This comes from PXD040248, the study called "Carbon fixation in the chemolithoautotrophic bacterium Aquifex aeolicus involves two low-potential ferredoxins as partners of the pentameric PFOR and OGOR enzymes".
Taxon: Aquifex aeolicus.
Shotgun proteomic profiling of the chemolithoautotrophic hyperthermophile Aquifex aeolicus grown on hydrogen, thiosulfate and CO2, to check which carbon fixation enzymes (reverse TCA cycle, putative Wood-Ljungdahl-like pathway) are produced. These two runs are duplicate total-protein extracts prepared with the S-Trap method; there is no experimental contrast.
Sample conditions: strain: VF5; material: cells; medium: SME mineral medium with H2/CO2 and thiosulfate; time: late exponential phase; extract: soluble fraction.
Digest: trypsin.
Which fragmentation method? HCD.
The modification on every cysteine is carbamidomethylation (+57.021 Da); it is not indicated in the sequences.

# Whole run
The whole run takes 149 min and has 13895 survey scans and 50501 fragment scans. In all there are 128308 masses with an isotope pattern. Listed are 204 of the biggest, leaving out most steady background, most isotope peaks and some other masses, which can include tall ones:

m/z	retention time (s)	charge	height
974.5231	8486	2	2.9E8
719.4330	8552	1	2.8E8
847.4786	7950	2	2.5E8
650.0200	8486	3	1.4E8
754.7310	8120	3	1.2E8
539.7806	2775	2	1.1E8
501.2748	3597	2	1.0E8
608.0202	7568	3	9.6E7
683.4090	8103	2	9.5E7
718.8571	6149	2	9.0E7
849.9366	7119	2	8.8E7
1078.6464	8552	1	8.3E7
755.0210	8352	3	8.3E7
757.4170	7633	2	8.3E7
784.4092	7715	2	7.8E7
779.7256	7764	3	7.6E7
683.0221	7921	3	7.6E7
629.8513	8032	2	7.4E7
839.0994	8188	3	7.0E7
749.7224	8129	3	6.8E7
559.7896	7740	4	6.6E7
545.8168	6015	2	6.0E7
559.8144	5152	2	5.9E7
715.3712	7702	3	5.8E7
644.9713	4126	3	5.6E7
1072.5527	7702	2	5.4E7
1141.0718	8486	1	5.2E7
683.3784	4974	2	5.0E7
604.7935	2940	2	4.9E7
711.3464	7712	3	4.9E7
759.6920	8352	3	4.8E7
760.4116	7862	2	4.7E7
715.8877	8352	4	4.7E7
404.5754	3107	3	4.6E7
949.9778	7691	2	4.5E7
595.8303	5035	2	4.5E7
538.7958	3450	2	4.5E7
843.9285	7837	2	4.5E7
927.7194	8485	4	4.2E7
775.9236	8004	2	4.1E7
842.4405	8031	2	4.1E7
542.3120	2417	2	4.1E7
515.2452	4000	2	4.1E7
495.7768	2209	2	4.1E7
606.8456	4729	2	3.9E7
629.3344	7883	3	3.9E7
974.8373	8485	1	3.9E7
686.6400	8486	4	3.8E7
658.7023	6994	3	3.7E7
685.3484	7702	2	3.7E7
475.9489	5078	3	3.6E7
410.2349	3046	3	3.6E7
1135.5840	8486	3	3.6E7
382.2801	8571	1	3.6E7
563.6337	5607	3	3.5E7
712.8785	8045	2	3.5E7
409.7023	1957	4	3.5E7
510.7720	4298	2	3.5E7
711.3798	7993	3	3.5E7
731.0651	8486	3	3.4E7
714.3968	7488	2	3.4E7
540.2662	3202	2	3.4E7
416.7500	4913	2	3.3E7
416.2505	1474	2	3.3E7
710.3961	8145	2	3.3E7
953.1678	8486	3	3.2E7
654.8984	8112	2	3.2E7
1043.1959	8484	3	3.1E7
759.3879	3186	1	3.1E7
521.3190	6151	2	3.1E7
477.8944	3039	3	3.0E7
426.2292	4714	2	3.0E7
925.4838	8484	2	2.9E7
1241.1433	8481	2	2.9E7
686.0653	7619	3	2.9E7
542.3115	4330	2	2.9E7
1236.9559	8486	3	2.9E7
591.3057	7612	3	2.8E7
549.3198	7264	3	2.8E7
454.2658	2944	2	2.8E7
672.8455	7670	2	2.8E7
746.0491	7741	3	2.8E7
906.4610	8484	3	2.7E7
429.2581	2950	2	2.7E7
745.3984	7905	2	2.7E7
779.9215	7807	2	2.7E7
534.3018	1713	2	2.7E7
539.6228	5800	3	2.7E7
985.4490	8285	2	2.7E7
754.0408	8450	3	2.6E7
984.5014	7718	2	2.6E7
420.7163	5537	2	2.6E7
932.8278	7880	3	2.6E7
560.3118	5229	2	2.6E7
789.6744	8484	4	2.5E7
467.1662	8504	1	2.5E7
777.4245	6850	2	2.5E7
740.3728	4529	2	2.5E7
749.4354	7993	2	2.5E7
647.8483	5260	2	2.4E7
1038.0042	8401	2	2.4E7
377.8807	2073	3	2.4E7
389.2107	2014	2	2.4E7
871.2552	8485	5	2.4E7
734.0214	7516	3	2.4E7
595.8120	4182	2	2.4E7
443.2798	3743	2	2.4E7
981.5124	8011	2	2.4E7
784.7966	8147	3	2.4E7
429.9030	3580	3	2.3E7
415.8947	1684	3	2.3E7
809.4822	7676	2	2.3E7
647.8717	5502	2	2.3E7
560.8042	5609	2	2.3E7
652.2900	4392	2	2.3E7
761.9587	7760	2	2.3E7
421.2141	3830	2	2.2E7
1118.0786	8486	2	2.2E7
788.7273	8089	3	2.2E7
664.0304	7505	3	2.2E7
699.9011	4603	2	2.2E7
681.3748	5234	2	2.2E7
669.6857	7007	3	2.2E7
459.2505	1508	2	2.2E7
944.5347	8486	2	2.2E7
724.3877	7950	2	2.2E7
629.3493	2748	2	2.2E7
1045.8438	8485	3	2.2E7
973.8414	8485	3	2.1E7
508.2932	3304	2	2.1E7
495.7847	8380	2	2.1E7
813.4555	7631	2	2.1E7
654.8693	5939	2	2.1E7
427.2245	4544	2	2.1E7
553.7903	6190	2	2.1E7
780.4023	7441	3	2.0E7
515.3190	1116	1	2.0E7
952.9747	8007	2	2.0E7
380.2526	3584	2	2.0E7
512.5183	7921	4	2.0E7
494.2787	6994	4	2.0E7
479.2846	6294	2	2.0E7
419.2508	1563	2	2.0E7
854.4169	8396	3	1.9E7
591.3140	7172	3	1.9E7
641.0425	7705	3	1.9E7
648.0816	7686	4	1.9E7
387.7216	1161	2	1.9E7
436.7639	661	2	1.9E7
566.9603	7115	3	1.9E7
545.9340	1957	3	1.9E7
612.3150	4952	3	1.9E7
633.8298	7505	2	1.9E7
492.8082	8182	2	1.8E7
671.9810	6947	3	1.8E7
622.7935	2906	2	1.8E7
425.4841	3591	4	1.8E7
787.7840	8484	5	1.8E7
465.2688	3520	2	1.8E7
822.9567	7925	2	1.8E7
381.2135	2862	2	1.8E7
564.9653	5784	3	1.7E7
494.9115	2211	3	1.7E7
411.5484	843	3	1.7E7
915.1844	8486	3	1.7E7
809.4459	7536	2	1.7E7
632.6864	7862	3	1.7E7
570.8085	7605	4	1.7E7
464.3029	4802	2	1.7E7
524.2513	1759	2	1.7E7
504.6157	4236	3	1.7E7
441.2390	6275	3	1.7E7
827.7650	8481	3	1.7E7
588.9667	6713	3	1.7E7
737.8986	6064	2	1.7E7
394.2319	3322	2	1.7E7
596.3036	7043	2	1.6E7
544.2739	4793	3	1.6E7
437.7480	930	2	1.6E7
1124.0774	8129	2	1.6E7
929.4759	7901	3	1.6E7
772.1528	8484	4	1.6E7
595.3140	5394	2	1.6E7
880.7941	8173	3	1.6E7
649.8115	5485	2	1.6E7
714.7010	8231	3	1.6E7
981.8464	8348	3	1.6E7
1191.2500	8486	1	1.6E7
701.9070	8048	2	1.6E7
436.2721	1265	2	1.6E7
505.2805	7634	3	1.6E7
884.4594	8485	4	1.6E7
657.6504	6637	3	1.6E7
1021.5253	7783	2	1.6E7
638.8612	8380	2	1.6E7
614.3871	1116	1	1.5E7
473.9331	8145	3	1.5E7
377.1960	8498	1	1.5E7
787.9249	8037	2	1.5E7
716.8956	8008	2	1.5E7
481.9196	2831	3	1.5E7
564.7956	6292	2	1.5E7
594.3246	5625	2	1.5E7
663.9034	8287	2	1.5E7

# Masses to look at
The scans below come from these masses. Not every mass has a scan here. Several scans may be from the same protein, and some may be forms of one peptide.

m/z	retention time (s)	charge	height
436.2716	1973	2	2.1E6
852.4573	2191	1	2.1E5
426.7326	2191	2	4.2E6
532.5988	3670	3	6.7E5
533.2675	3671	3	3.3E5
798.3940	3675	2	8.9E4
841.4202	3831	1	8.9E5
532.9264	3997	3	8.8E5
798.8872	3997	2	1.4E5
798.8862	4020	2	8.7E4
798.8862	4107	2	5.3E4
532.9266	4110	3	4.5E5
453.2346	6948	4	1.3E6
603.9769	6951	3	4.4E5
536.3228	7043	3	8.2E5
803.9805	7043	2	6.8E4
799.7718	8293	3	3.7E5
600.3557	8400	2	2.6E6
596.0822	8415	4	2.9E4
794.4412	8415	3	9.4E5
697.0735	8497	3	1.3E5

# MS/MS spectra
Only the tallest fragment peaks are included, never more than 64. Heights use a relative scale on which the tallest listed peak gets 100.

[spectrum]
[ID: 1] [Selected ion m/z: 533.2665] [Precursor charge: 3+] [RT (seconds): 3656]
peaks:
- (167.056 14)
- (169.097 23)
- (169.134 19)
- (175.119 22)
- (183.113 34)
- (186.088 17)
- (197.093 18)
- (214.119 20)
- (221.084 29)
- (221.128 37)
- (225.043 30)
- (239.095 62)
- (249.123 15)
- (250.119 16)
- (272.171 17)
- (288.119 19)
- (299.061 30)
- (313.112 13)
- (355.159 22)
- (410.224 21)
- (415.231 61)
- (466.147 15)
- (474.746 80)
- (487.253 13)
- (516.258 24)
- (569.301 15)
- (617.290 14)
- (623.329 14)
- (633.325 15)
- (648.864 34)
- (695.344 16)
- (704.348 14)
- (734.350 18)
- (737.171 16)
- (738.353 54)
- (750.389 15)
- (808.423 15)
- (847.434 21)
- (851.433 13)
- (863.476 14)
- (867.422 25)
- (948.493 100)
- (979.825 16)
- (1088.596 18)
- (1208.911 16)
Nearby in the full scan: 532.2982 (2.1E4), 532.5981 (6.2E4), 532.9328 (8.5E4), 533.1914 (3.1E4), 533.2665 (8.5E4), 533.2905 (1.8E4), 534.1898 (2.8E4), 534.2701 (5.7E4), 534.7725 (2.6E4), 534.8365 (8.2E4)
Interpreted peaks: 415.231 (y4) | 623.329 (y6 +AH) | 738.353 (y7 +D) | 851.433 (y8 +I) | 948.493 (y9 +P) | 474.746 (y9++) | 214.119 (b2 +VN) | 197.093 (b2-NH3) | 288.119 (int GET)
Peptide: VNGETFPIDAHPNGK with an M+2 precursor
Estimated probability: 90%
Source protein: Aldehyde dehydrogenase (aldH1, O66573)

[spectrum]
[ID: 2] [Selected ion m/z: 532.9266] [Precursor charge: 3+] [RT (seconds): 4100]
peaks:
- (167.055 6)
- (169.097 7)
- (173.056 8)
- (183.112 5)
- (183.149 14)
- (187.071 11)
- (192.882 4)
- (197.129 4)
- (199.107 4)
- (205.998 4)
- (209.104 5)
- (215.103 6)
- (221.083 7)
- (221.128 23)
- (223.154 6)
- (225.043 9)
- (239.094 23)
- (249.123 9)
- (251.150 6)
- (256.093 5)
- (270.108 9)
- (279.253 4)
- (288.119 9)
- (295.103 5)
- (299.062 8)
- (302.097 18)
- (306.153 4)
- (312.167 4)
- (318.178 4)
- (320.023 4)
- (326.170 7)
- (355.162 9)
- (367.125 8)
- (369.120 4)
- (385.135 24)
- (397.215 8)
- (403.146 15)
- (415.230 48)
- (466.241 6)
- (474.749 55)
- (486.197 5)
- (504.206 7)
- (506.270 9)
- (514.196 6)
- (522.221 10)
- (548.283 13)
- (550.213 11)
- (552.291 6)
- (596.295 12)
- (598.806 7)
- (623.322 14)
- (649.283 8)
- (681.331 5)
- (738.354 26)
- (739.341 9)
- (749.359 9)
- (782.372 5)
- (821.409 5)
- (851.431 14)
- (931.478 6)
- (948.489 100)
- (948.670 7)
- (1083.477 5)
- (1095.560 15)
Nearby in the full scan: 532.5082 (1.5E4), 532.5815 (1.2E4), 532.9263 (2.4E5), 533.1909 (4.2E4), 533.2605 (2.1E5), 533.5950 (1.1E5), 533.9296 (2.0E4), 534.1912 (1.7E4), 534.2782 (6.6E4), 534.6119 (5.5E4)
Interpreted peaks: 318.178 (y3 +NGK) | 415.230 (y4 +P) | 552.291 (y5 +H) | 623.322 (y6 +A) | 312.167 (y6++) | 738.354 (y7 +D) | 851.431 (y8 +I) | 948.489 (y9 +P) | 474.749 (y9++) | 1095.560 (y10 +F) | 548.283 (y10++) | 598.806 (y11++ +T) | 749.359 (y14++ +N(deam)GE) | 215.103 (b2 +VN(deam)) | 649.283 (b6) | 173.056 (int N(deam)G) | 187.071 (int GE) | 209.104 (int AH) | 221.128 (int TF-CO) | 249.123 (int TF) | 270.108 (int GET-H2O) | 288.119 (int GET) | 302.097 (int N(deam)GE) | 326.170 (int PID) | 403.146 (int N(deam)GET)
Peptide: VN(deam)GETFPIDAHPNGK
Estimated probability: 98%
Source protein: Aldehyde dehydrogenase (aldH1, O66573)

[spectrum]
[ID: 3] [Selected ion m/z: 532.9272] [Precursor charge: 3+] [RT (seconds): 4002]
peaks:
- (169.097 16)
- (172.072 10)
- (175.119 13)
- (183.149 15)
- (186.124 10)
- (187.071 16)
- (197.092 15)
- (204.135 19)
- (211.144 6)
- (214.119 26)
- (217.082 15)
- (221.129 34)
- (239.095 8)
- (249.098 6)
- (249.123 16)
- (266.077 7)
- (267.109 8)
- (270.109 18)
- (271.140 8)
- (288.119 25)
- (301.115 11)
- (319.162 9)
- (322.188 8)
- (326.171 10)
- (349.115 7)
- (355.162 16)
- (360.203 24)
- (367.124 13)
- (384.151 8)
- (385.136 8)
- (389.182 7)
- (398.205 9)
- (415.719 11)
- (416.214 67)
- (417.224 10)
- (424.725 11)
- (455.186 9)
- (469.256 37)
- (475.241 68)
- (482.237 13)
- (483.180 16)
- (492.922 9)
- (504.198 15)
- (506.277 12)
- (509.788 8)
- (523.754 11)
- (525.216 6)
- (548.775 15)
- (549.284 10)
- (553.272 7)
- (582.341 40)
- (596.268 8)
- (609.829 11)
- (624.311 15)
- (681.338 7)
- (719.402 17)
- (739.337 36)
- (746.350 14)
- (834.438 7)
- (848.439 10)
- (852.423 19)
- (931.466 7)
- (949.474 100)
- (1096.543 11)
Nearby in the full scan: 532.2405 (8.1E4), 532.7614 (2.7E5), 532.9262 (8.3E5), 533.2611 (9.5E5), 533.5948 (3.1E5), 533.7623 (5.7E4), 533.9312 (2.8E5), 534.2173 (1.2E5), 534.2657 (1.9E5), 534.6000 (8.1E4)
Interpreted peaks: 204.135 (y2 +GK) | 319.162 (y3 +N(deam)) | 416.214 (y4 +P) | 553.272 (y5 +H) | 624.311 (y6 +A) | 739.337 (y7 +D) | 852.423 (y8 +I) | 949.474 (y9 +P) | 475.241 (y9++) | 1096.543 (y10 +F) | 548.775 (y10++) | 214.119 (b2 +VN) | 271.140 (b3 +G) | 398.205 (y4-H2O) | 931.466 (y9-H2O) | 197.092 (b2-NH3) | 186.124 (a2) | 172.072 (int NG) | 183.149 (int PI-CO) | 187.071 (int GE) | 211.144 (int PI) | 221.129 (int TF-CO) | 249.123 (int TF) | 270.109 (int PN(deam)G) | 288.119 (int GET) | 301.115 (int NGE) | 326.171 (int PID)
Peptide: VNGETFPIDAHPN(deam)GK
Estimated probability: 99%
Source protein: Aldehyde dehydrogenase (aldH1, O66573)

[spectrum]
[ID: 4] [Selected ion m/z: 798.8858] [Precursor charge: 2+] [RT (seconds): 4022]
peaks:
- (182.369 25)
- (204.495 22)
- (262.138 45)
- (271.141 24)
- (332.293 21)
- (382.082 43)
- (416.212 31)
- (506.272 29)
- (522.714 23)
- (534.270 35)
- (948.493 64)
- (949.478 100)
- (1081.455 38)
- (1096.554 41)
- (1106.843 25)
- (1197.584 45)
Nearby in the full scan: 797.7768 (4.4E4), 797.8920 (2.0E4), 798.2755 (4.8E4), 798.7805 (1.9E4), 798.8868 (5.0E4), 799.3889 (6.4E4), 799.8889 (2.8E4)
Same neutral mass as scan 3, in a different charge state and at about the same time. Recurring here: that scan's b3, y4, y9 and y10.
Interpreted peaks: 416.212 (y4) | 949.478 (y9) | 1096.554 (y10 +F) | 1197.584 (y11 +T) | 271.141 (b3 +VNG) | 534.270 (int PIDAH)
Peptide: VNGETFPIDAHPN(deam)GK
Estimated probability: 55%
Source protein: Aldehyde dehydrogenase (aldH1, O66573), if the peptide is right

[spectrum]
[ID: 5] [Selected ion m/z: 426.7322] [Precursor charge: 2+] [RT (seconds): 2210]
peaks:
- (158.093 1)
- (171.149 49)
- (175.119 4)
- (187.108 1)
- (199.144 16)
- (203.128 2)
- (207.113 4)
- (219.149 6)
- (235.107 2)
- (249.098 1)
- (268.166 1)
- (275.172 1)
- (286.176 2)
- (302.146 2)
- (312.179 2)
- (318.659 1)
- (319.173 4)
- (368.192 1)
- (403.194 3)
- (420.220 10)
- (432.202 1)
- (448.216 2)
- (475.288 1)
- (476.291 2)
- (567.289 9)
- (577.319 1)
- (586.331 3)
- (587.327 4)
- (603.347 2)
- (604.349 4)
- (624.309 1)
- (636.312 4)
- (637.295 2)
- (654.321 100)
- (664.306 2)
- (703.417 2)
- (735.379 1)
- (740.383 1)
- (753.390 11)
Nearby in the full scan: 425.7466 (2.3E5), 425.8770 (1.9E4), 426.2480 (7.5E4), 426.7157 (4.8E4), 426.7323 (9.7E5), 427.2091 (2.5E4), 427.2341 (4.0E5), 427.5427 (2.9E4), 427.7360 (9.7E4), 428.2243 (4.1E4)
Interpreted peaks: 175.119 (y1 +R) | 319.173 (y3 +GS) | 420.220 (y4 +T) | 567.289 (y5 +F) | 654.321 (y6 +S) | 753.390 (y7 +V) | 199.144 (b2 +VV) | 286.176 (b3 +S) | 158.093 (y1-NH3) | 302.146 (y3-NH3) | 403.194 (y4-NH3) | 636.312 (y6-H2O) | 637.295 (y6-NH3) | 318.659 (y6-H2O++) | 735.379 (y7-H2O) | 368.192 (y7-H2O++) | 268.166 (b3-H2O) | 171.149 (a2) | 187.108 (int VS) | 207.113 (int SF-CO) | 235.107 (int SF)
Peptide: VVSFTGSR
Estimated probability: 99%
Source protein: Aldehyde dehydrogenase (aldH1, O66573)

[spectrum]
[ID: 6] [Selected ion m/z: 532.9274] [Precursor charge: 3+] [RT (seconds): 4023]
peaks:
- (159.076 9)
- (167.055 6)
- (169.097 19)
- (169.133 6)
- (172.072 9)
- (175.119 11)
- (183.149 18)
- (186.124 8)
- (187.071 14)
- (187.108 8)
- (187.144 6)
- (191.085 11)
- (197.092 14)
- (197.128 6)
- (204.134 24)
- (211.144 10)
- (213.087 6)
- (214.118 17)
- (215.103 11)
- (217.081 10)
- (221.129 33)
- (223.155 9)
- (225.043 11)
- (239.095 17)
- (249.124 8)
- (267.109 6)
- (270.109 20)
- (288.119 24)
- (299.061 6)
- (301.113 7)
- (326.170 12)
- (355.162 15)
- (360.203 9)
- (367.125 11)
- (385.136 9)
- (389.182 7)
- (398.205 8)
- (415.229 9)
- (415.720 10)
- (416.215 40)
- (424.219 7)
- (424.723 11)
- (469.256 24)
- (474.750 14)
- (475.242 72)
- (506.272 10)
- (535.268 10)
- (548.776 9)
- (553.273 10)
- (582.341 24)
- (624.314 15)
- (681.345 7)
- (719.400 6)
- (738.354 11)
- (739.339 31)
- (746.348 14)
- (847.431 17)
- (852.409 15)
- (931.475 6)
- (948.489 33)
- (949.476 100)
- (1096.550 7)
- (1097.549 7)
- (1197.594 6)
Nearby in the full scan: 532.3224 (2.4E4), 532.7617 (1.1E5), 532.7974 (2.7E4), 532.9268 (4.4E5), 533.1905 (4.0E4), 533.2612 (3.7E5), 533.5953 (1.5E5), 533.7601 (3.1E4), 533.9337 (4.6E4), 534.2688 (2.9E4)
The same precursor as scan 3 and at about the same time. Shared peaks include that scan's y4, y5, y6, y7, y9, y9++, y10 and y10++.
Interpreted peaks: 204.134 (y2 +GK) | 416.215 (y4 +PN(deam)) | 553.273 (y5 +H) | 624.314 (y6 +A) | 739.339 (y7 +D) | 949.476 (y9 +PI) | 475.242 (y9++) | 1096.550 (y10 +F) | 548.776 (y10++) | 1197.594 (y11 +T) | 214.118 (b2 +VN) | 187.108 (y2-NH3) | 398.205 (y4-H2O) | 197.092 (b2-NH3) | 186.124 (a2) | 270.109 (int PN(deam)G) | 288.119 (int GET) | 301.113 (int NGE) | 326.170 (int PID) | 1097.549 (y10 isotope)
Peptide: VNGETFPIDAHPN(deam)GK
Estimated probability: 98%
Source protein: Aldehyde dehydrogenase (aldH1, O66573)

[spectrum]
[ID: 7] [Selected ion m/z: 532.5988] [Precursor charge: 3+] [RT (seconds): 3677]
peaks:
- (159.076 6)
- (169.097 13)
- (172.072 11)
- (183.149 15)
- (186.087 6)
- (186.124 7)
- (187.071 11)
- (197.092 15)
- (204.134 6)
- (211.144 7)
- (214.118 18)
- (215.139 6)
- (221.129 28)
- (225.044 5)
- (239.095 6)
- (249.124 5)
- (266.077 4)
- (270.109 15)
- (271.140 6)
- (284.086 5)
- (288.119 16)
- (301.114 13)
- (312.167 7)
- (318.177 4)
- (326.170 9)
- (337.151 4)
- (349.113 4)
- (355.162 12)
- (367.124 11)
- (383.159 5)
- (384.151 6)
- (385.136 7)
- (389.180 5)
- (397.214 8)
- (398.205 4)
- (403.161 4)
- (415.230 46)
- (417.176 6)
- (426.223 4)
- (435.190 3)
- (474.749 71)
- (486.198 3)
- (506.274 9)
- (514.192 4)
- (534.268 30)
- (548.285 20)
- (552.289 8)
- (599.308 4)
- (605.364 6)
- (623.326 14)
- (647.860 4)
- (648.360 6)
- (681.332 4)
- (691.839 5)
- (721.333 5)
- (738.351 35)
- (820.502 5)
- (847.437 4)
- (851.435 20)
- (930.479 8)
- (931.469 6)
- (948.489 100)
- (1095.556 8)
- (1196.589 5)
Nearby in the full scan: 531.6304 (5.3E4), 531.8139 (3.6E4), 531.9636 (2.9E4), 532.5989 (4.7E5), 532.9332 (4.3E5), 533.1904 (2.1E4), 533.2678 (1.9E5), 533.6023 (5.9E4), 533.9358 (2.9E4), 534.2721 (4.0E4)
Relative to scan 2, the neutral mass is about 0.98 Da lighter. The peaks in common include that scan's y6, y6++, y7, y8, y9, y9++, y10 and y10++. Shifted by that mass: scan 2's b2 to 214.118.
Interpreted peaks: 204.134 (y2 +GK) | 318.177 (y3 +N) | 415.230 (y4 +P) | 552.289 (y5 +H) | 623.326 (y6 +A) | 312.167 (y6++) | 738.351 (y7 +D) | 851.435 (y8 +I) | 426.223 (y8++) | 948.489 (y9 +P) | 474.749 (y9++) | 1095.556 (y10 +F) | 548.285 (y10++) | 691.839 (y13++ +GET) | 214.118 (b2 +VN) | 271.140 (b3 +G) | 398.205 (y4-NH3) | 721.333 (y7-NH3) | 930.479 (y9-H2O) | 931.469 (y9-NH3) | 197.092 (b2-NH3) | 383.159 (b4-NH3) | 186.124 (a2) | 159.076 (int GE-CO) | 172.072 (int NG) | 183.149 (int PI-CO) | 187.071 (int GE) | 211.144 (int PI) | 221.129 (int TF-CO) | 249.124 (int TF) | 270.109 (int GET-H2O) | 288.119 (int GET) | 301.114 (int NGE) | 326.170 (int PID) | 435.190 (int GETF) | 534.268 (int PIDAH)
Peptide: VNGETFPIDAHPNGK
Estimated probability: 99%
Source protein: Aldehyde dehydrogenase (aldH1, O66573)

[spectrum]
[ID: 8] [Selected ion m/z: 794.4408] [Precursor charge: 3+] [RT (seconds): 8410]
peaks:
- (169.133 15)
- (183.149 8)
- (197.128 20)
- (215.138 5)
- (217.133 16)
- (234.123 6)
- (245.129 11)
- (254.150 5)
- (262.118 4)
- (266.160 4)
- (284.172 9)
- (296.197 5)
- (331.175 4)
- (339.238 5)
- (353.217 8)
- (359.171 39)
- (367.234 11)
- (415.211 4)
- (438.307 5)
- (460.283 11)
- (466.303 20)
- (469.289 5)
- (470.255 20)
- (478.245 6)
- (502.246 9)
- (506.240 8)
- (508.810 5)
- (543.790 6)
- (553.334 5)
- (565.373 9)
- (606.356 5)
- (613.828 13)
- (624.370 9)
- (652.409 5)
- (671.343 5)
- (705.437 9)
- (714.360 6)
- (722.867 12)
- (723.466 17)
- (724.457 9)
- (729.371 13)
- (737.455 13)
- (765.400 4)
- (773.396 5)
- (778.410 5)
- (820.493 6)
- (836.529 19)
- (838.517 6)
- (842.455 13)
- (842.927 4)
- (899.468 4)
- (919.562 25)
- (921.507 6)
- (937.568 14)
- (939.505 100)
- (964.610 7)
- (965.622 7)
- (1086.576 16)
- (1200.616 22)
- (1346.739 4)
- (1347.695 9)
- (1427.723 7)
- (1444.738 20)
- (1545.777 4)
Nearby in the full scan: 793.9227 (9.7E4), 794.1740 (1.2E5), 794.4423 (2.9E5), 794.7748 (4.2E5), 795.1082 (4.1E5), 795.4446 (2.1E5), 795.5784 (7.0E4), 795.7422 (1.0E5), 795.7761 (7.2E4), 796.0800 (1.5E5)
Interpreted peaks: 284.172 (y2 +HK) | 415.211 (y3 +M) | 502.246 (y4 +S) | 729.371 (y6 +NL) | 842.455 (y7 +L) | 939.505 (y8 +P) | 470.255 (y8++) | 1086.576 (y9 +F) | 543.790 (y9++) | 1200.616 (y10 +N) | 1347.695 (y11 +F) | 1444.738 (y12 +P) | 722.867 (y12++) | 1545.777 (y13 +T) | 773.396 (y13++) | 197.128 (b2 +VP) | 296.197 (b3 +V) | 353.217 (b4 +G) | 466.303 (b5 +I) | 565.373 (b6 +V) | 652.409 (b7 +S) | 836.529 (b9 +AI) | 937.568 (b10 +T) | 266.160 (y2-H2O) | 921.507 (y8-H2O) | 1427.723 (y12-NH3) | 714.360 (y12-NH3++) | 705.437 (b8-H2O) | 919.562 (b10-H2O) | 169.133 (a2) | 438.307 (a5) | 215.138 (int IT) | 217.133 (int PF-CO) | 234.123 (int FN-CO) | 245.129 (int PF) | 254.150 (int PVG) | 262.118 (int FN) | 359.171 (int PFN) | 367.234 (int PVGI) | 506.240 (int PFNF) | 553.334 (int PVGIVS)
Peptide: VPVGIVSAITPFNFPLNLSMHK
Estimated probability: 95%
Source protein: Aldehyde dehydrogenase (aldH1, O66573)

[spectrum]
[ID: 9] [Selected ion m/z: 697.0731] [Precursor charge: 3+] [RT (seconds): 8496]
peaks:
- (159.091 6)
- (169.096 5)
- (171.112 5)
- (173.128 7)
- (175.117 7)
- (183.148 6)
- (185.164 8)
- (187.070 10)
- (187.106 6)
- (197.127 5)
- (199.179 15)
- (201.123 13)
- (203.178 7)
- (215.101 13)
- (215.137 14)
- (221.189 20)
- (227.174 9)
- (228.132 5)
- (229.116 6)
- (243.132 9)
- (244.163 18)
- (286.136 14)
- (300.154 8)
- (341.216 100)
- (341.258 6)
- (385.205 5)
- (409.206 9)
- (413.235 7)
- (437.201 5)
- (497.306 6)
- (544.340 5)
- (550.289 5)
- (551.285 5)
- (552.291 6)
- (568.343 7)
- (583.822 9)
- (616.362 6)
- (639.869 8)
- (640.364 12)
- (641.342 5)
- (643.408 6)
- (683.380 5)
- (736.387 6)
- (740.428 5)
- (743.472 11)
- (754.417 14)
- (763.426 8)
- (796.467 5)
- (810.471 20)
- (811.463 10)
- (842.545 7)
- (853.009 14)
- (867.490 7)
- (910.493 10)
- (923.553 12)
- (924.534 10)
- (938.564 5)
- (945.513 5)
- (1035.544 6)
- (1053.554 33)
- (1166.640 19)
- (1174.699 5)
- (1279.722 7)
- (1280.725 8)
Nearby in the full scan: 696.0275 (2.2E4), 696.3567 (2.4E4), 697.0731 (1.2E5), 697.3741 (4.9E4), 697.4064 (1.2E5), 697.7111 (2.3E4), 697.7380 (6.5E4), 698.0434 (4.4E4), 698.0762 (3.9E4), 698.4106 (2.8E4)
Interpreted peaks: 244.163 (y2 +PK) | 341.216 (y3 +P) | 171.112 (y3++) | 497.306 (y5 +GV) | 568.343 (y6 +A) | 810.471 (y8 +LE) | 923.553 (y9 +L) | 413.235 (b4) | 754.417 (b7 +PLM) | 867.490 (b8 +L) | 924.534 (b9 +G) | 1053.554 (b10 +E) | 1166.640 (b11 +I) | 1279.722 (b12 +L) | 736.387 (b7-H2O) | 1035.544 (b10-H2O) | 187.070 (int GE) | 197.127 (int VP) | 199.179 (int IL-CO) | 215.137 (int LT) | 227.174 (int IL) | 228.132 (int AGV) | 243.132 (int EI) | 300.154 (int LGE) | 1280.725 (b12 isotope)
Peptide: TPLTPLMLGEILLEAGVPPK
Estimated probability: 95%
Source protein: Aldehyde dehydrogenase (aldH1, O66573)

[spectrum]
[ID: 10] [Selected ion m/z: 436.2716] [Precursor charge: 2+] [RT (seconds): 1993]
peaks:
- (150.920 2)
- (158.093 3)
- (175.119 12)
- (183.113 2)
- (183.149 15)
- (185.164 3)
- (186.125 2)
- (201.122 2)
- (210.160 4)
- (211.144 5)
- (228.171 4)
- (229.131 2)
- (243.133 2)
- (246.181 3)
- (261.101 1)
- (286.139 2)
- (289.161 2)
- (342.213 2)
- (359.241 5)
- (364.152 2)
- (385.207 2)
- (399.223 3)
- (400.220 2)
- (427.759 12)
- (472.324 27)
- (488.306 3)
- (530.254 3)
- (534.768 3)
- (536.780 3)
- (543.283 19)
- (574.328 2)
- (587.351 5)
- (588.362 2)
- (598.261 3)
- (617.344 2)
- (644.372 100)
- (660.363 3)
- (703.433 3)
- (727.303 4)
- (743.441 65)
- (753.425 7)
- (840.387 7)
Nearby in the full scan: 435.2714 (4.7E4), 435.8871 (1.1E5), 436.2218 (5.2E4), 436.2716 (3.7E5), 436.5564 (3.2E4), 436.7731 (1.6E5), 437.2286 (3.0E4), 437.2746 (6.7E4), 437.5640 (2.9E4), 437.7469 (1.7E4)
Interpreted peaks: 175.119 (y1 +R) | 359.241 (y3 +IA) | 472.324 (y4 +I) | 587.351 (y5 +D) | 644.372 (y6 +G) | 743.441 (y7 +V) | 228.171 (b2 +KV) | 400.220 (b4 +GD) | 158.093 (y1-NH3) | 229.131 (y2-NH3) | 342.213 (y3-NH3) | 210.160 (b2-H2O) | 211.144 (b2-NH3) | 427.759 (p-NH3++) | 286.139 (int GDI) | 385.207 (int VGDI) | 399.223 (int GDII)
Peptide: KVGDIIAR
Estimated probability: 99%
Source protein: Aldehyde dehydrogenase (aldH1, O66573)

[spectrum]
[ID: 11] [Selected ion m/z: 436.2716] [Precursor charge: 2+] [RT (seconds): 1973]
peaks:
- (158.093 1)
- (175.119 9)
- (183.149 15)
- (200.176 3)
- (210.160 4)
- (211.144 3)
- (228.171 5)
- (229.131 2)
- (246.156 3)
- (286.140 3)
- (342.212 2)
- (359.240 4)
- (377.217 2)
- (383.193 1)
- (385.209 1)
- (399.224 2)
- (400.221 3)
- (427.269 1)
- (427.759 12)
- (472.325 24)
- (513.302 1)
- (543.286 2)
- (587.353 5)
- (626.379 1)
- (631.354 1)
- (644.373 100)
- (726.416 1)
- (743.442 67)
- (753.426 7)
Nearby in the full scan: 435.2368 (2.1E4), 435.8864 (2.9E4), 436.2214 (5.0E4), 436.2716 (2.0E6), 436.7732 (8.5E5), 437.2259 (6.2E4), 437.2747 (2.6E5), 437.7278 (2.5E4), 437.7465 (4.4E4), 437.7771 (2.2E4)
Same precursor as scan 10 and at about the same time. Recurring here: scan 10's b2, b4, y1, y3, y4, y5, y6 and y7.
Interpreted peaks: 175.119 (y1 +R) | 246.156 (y2 +A) | 359.240 (y3 +I) | 472.325 (y4 +I) | 587.353 (y5 +D) | 644.373 (y6 +G) | 743.442 (y7 +V) | 228.171 (b2 +KV) | 400.221 (b4 +GD) | 513.302 (b5 +I) | 158.093 (y1-NH3) | 229.131 (y2-NH3) | 342.212 (y3-NH3) | 726.416 (y7-NH3) | 210.160 (b2-H2O) | 211.144 (b2-NH3) | 383.193 (b4-NH3) | 200.176 (a2) | 427.269 (p-H2O++) | 427.759 (p-NH3++) | 286.140 (int GDI) | 385.209 (int VGDI) | 399.224 (int GDII)
Peptide: KVGDIIAR
Estimated probability: 99%
Source protein: Aldehyde dehydrogenase (aldH1, O66573)

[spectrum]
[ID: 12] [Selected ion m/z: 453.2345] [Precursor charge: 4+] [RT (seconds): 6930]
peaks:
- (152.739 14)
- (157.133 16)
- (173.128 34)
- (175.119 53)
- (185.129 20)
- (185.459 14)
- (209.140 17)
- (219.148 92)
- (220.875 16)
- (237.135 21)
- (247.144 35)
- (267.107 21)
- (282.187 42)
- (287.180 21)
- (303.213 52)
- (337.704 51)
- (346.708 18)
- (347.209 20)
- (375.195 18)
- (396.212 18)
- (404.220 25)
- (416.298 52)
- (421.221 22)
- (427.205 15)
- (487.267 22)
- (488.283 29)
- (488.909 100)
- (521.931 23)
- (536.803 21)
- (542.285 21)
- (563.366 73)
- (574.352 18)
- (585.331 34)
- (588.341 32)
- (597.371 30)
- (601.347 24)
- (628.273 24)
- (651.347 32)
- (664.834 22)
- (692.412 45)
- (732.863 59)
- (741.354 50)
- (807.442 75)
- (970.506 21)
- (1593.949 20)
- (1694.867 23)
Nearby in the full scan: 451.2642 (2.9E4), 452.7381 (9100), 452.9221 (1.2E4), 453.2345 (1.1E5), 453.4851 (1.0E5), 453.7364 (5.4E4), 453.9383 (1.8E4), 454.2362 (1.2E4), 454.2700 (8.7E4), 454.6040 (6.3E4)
Interpreted peaks: 175.119 (y1 +R) | 303.213 (y2 +K) | 416.298 (y3 +I) | 563.366 (y4 +F) | 282.187 (y4++) | 692.412 (y5 +E) | 346.708 (y5++) | 807.442 (y6 +D) | 404.220 (y6++) | 970.506 (y7 +Y) | 732.863 (y11++) | 488.909 (y11+++) | 521.931 (y12+++ +V) | 247.144 (b2 +VF) | 337.704 (y5-H2O++) | 219.148 (a2) | 209.140 (int VH-CO) | 237.135 (int VH) | 267.107 (int HE)
Peptide: VFVHEDLYDEFIKR
Estimated probability: 99%
Source protein: Aldehyde dehydrogenase (aldH1, O66573)

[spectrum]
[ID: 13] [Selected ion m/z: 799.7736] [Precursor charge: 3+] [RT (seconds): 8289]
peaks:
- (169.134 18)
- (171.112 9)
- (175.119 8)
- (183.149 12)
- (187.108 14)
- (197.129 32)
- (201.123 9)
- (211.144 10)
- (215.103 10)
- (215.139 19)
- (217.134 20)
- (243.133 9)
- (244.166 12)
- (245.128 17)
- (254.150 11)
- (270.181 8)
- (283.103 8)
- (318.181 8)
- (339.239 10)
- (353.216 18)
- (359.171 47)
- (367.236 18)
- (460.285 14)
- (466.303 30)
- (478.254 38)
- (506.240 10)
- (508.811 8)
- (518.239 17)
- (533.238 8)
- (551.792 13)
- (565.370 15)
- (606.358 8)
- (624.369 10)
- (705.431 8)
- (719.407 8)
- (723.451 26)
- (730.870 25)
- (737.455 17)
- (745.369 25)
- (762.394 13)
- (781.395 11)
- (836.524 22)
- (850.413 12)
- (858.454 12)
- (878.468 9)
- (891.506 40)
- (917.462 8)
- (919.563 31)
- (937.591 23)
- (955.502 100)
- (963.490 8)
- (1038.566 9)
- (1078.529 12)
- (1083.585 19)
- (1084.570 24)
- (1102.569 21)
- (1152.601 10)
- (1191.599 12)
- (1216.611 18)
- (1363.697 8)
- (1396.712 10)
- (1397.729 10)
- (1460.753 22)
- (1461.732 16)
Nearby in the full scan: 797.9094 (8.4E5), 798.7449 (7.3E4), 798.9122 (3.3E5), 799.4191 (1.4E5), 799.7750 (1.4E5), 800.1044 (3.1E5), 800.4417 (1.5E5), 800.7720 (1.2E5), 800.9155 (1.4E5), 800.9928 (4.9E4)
Compared with scan 8, this peptide measures about 16.00 Da heavier. Shared peaks include that scan's b2, b4, b5, b6 and b9. Shifted by that mass, divided by the ion's charge: that scan's y4 to 518.239, y6 to 745.369, y7 to 858.454, y8 to 955.502, y8++ to 478.254.
Interpreted peaks: 518.239 (y4) | 745.369 (y6 +NL) | 858.454 (y7 +L) | 955.502 (y8 +P) | 478.254 (y8++) | 1102.569 (y9 +F) | 551.792 (y9++) | 1216.611 (y10 +N) | 1363.697 (y11 +F) | 1460.753 (y12 +P) | 730.870 (y12++) | 781.395 (y13++ +T) | 197.129 (b2 +VP) | 353.216 (b4 +VG) | 466.303 (b5 +I) | 565.370 (b6 +V) | 836.524 (b9 +SAI) | 891.506 (y8-CH4SO) | 1038.566 (y9-CH4SO) | 1084.570 (y9-H2O) | 705.431 (b8-H2O) | 919.563 (b10-H2O) | 169.134 (a2) | 171.112 (int GI) | 183.149 (int PL-CO) | 187.108 (int VS) | 201.123 (int LS) | 211.144 (int PL) | 215.139 (int IT) | 217.134 (int PF-CO) | 245.128 (int PF) | 254.150 (int PVG) | 270.181 (int VGI) | 359.171 (int PFN) | 367.236 (int PVGI) | 506.240 (int PFNF)
Peptide: VPVGIVSAITPFNFPLNLSM(ox)HK
Estimated probability: 95%
Source protein: Aldehyde dehydrogenase (aldH1, O66573)

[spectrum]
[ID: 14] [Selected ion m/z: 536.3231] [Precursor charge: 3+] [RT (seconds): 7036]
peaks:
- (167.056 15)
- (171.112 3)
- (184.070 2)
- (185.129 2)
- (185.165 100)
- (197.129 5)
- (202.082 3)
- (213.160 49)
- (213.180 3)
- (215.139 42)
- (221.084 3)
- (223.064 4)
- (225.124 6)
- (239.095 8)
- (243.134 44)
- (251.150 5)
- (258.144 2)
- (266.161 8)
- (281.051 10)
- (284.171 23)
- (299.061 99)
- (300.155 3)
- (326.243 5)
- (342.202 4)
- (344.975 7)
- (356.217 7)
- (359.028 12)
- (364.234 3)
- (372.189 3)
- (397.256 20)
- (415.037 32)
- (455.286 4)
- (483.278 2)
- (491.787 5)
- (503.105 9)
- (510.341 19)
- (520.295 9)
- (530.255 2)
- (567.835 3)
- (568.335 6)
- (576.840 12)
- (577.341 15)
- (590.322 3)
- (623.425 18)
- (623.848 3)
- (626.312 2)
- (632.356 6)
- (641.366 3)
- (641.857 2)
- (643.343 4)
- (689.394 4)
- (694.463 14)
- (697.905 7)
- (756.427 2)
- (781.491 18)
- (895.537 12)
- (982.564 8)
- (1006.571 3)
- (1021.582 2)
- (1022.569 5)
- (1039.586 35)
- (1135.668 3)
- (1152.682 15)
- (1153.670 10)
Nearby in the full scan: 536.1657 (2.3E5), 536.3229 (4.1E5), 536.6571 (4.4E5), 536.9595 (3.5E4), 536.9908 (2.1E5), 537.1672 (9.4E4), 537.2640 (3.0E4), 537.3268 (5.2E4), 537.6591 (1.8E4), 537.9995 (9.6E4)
Interpreted peaks: 284.171 (y2 +HK) | 397.256 (y3 +L) | 510.341 (y4 +I) | 623.425 (y5 +I) | 694.463 (y6 +A) | 781.491 (y7 +S) | 895.537 (y8 +N) | 982.564 (y9 +S) | 491.787 (y9++) | 1039.586 (y10 +G) | 520.295 (y10++) | 1152.682 (y11 +L) | 576.840 (y11++) | 641.366 (y12++ +E) | 697.905 (y13++ +L) | 213.160 (b2 +LV) | 326.243 (b3 +L) | 455.286 (b4 +E) | 266.161 (y2-H2O) | 483.278 (y9-NH3++) | 1021.582 (y10-H2O) | 1022.569 (y10-NH3) | 567.835 (y11-H2O++) | 632.356 (y12-H2O++) | 689.394 (y13-NH3++) | 185.165 (a2) | 171.112 (int LG) | 184.070 (int SN-H2O) | 185.129 (int AI) | 202.082 (int SN) | 215.139 (int LE-CO) | 225.124 (int LE-H2O) | 243.134 (int LE) | 251.150 (int LH) | 258.144 (int LGS) | 300.155 (int ELG) | 342.202 (int VLE) | 356.217 (int LEL) | 364.234 (int ILH) | 372.189 (int LGSN) | 577.341 (y11++ isotope)
Peptide: LVLELGSNSAIILHK
Estimated probability: 99%
Source protein: Aldehyde dehydrogenase (aldH1, O66573)

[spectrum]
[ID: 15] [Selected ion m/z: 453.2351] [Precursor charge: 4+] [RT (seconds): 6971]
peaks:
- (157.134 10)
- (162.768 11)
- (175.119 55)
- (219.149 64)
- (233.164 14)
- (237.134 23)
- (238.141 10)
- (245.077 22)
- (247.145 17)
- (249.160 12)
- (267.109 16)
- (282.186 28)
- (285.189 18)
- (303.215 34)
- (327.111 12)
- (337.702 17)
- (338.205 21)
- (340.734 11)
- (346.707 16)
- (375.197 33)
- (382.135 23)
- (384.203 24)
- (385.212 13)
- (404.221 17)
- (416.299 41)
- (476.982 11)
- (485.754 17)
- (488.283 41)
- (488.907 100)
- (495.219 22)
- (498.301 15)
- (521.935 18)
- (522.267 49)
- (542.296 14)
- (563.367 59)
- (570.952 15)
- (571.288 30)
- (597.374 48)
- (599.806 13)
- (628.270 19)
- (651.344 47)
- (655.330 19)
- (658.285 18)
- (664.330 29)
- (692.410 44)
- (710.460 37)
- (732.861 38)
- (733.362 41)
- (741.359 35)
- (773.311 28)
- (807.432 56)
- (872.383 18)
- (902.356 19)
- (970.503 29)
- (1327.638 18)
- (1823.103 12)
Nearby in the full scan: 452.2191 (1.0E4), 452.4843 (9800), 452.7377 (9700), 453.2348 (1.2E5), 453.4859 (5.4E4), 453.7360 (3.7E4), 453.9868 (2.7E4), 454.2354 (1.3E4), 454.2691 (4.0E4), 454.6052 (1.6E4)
Same precursor as scan 12. The peaks in common include scan 12's y5, y5++, y6, y6++, y7, y11++, y11+++ and y12+++.
Interpreted peaks: 175.119 (y1 +R) | 303.215 (y2 +K) | 416.299 (y3 +I) | 563.367 (y4 +F) | 282.186 (y4++) | 692.410 (y5 +E) | 346.707 (y5++) | 807.432 (y6 +D) | 404.221 (y6++) | 970.503 (y7 +Y) | 485.754 (y7++) | 542.296 (y8++ +L) | 599.806 (y9++ +D) | 1327.638 (y10 +E) | 664.330 (y10++) | 732.861 (y11++ +H) | 488.907 (y11+++) | 521.935 (y12+++ +V) | 570.952 (y13+++ +F) | 247.145 (b2 +VF) | 337.702 (y5-H2O++) | 655.330 (y10-H2O++) | 219.149 (a2) | 237.134 (int VH) | 245.077 (int ED) | 267.109 (int HE) | 382.135 (int HED) | 384.203 (int FVH) | 495.219 (int HEDL) | 733.362 (y11++ isotope)
Peptide: VFVHEDLYDEFIKR
Estimated probability: 99%
Source protein: Aldehyde dehydrogenase (aldH1, O66573)

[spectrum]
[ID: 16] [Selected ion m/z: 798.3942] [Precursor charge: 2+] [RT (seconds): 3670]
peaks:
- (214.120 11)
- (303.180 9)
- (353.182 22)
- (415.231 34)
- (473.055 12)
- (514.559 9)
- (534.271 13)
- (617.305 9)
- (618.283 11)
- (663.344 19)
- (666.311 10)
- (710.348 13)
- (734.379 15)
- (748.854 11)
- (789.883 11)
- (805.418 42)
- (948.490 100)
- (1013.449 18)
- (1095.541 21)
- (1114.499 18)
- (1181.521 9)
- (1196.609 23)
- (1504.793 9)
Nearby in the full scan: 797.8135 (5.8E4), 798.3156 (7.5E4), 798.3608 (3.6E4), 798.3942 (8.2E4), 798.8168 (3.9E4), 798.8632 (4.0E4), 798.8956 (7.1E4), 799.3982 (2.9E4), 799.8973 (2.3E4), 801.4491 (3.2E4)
The same neutral mass as scan 7, in a different charge state and at about the same time. Recurring here: that scan's b2, y4, y9 and y10.
Interpreted peaks: 415.231 (y4) | 948.490 (y9) | 1095.541 (y10 +F) | 1196.609 (y11 +T) | 748.854 (y14++ +NGE) | 214.120 (b2 +VN) | 789.883 (p-NH3++) | 534.271 (int PIDAH)
Peptide: VNGETFPIDAHPNGK
Estimated probability: 90%
Source protein: Aldehyde dehydrogenase (aldH1, O66573)

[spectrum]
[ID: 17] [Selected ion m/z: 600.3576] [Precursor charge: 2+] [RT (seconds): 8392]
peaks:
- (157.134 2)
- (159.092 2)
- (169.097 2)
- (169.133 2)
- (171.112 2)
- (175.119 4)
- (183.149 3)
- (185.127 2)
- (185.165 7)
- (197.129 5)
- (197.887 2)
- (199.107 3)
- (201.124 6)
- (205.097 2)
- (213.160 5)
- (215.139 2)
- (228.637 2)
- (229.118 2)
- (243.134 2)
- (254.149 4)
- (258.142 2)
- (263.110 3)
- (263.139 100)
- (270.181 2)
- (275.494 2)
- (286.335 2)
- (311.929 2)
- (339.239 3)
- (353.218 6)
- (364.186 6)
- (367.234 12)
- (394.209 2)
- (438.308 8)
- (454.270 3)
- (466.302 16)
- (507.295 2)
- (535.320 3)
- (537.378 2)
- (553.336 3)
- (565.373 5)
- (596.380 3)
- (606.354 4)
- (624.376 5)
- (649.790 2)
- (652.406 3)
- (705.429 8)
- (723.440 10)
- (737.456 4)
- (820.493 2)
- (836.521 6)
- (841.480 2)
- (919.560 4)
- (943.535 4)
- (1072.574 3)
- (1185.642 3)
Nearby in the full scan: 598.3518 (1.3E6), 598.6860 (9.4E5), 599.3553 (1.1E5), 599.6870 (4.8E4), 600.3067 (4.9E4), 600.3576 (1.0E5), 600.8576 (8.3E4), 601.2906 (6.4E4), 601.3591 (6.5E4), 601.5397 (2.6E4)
Compared with scan 8, the neutral mass is about 1181.60 Da lighter. Recurring here: that scan's b2, b4, b5, b6, b7 and b9. Moved by the same mass: that scan's y12 to 263.139 (y2 here), y13 to 364.186 (y3 here).
Interpreted peaks: 263.139 (y2 +PF) | 364.186 (y3 +T) | 197.129 (b2 +VP) | 353.218 (b4 +VG) | 466.302 (b5 +I) | 565.373 (b6 +V) | 652.406 (b7 +S) | 723.440 (b8 +A) | 836.521 (b9 +I) | 705.429 (b8-H2O) | 919.560 (b10-H2O) | 169.133 (a2) | 438.308 (a5) | 537.378 (a6) | 157.134 (int AI-CO) | 171.112 (int GI) | 185.127 (int AI) | 185.165 (int IV-CO) | 199.107 (int TP) | 213.160 (int IV) | 215.139 (int IT) | 254.149 (int PVG) | 270.181 (int VGI) | 367.234 (int PVGI) | 553.336 (int PVGIVS)
Peptide: VPVGIVSAITPF
Estimated probability: 98%
Source protein: Aldehyde dehydrogenase (aldH1, O66573)

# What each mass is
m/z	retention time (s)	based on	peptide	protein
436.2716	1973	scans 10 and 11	KVGDIIAR	aldH1
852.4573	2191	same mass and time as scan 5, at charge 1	VVSFTGSR	aldH1
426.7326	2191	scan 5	VVSFTGSR	aldH1
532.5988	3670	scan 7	VNGETFPIDAHPNGK	aldH1
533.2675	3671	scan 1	VNGETFPIDAHPNGK with an M+2 precursor	aldH1
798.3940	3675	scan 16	VNGETFPIDAHPNGK	aldH1
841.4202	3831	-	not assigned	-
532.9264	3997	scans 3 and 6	VNGETFPIDAHPN(deam)GK	aldH1
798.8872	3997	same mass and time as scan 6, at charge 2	VNGETFPIDAHPN(deam)GK	aldH1
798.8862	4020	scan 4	VNGETFPIDAHPN(deam)GK (uncertain)	aldH1, if the peptide is right
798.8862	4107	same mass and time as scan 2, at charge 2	VN(deam)GETFPIDAHPNGK	aldH1
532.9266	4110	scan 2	VN(deam)GETFPIDAHPNGK	aldH1
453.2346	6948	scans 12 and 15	VFVHEDLYDEFIKR	aldH1
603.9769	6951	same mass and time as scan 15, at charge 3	VFVHEDLYDEFIKR	aldH1
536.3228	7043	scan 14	LVLELGSNSAIILHK	aldH1
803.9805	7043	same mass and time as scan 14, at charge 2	LVLELGSNSAIILHK	aldH1
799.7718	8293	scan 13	VPVGIVSAITPFNFPLNLSM(ox)HK	aldH1
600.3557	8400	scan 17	VPVGIVSAITPF	aldH1
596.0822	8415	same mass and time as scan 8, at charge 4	VPVGIVSAITPFNFPLNLSMHK	aldH1
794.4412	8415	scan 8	VPVGIVSAITPFNFPLNLSMHK	aldH1
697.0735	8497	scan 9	TPLTPLMLGEILLEAGVPPK	aldH1

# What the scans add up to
- Scans 1, 2, 3, 5, 6, 7, 8, 9, 10, 11, 12, 13, 14, 15, 16 and 17: 8 peptides of Aldehyde dehydrogenase (aldH1, O66573). These scans cover residues 117-131, 140-161, 180-199, 222-237, 244-258 and 287-300 of its 476 residues. Scan 4 may belong here too.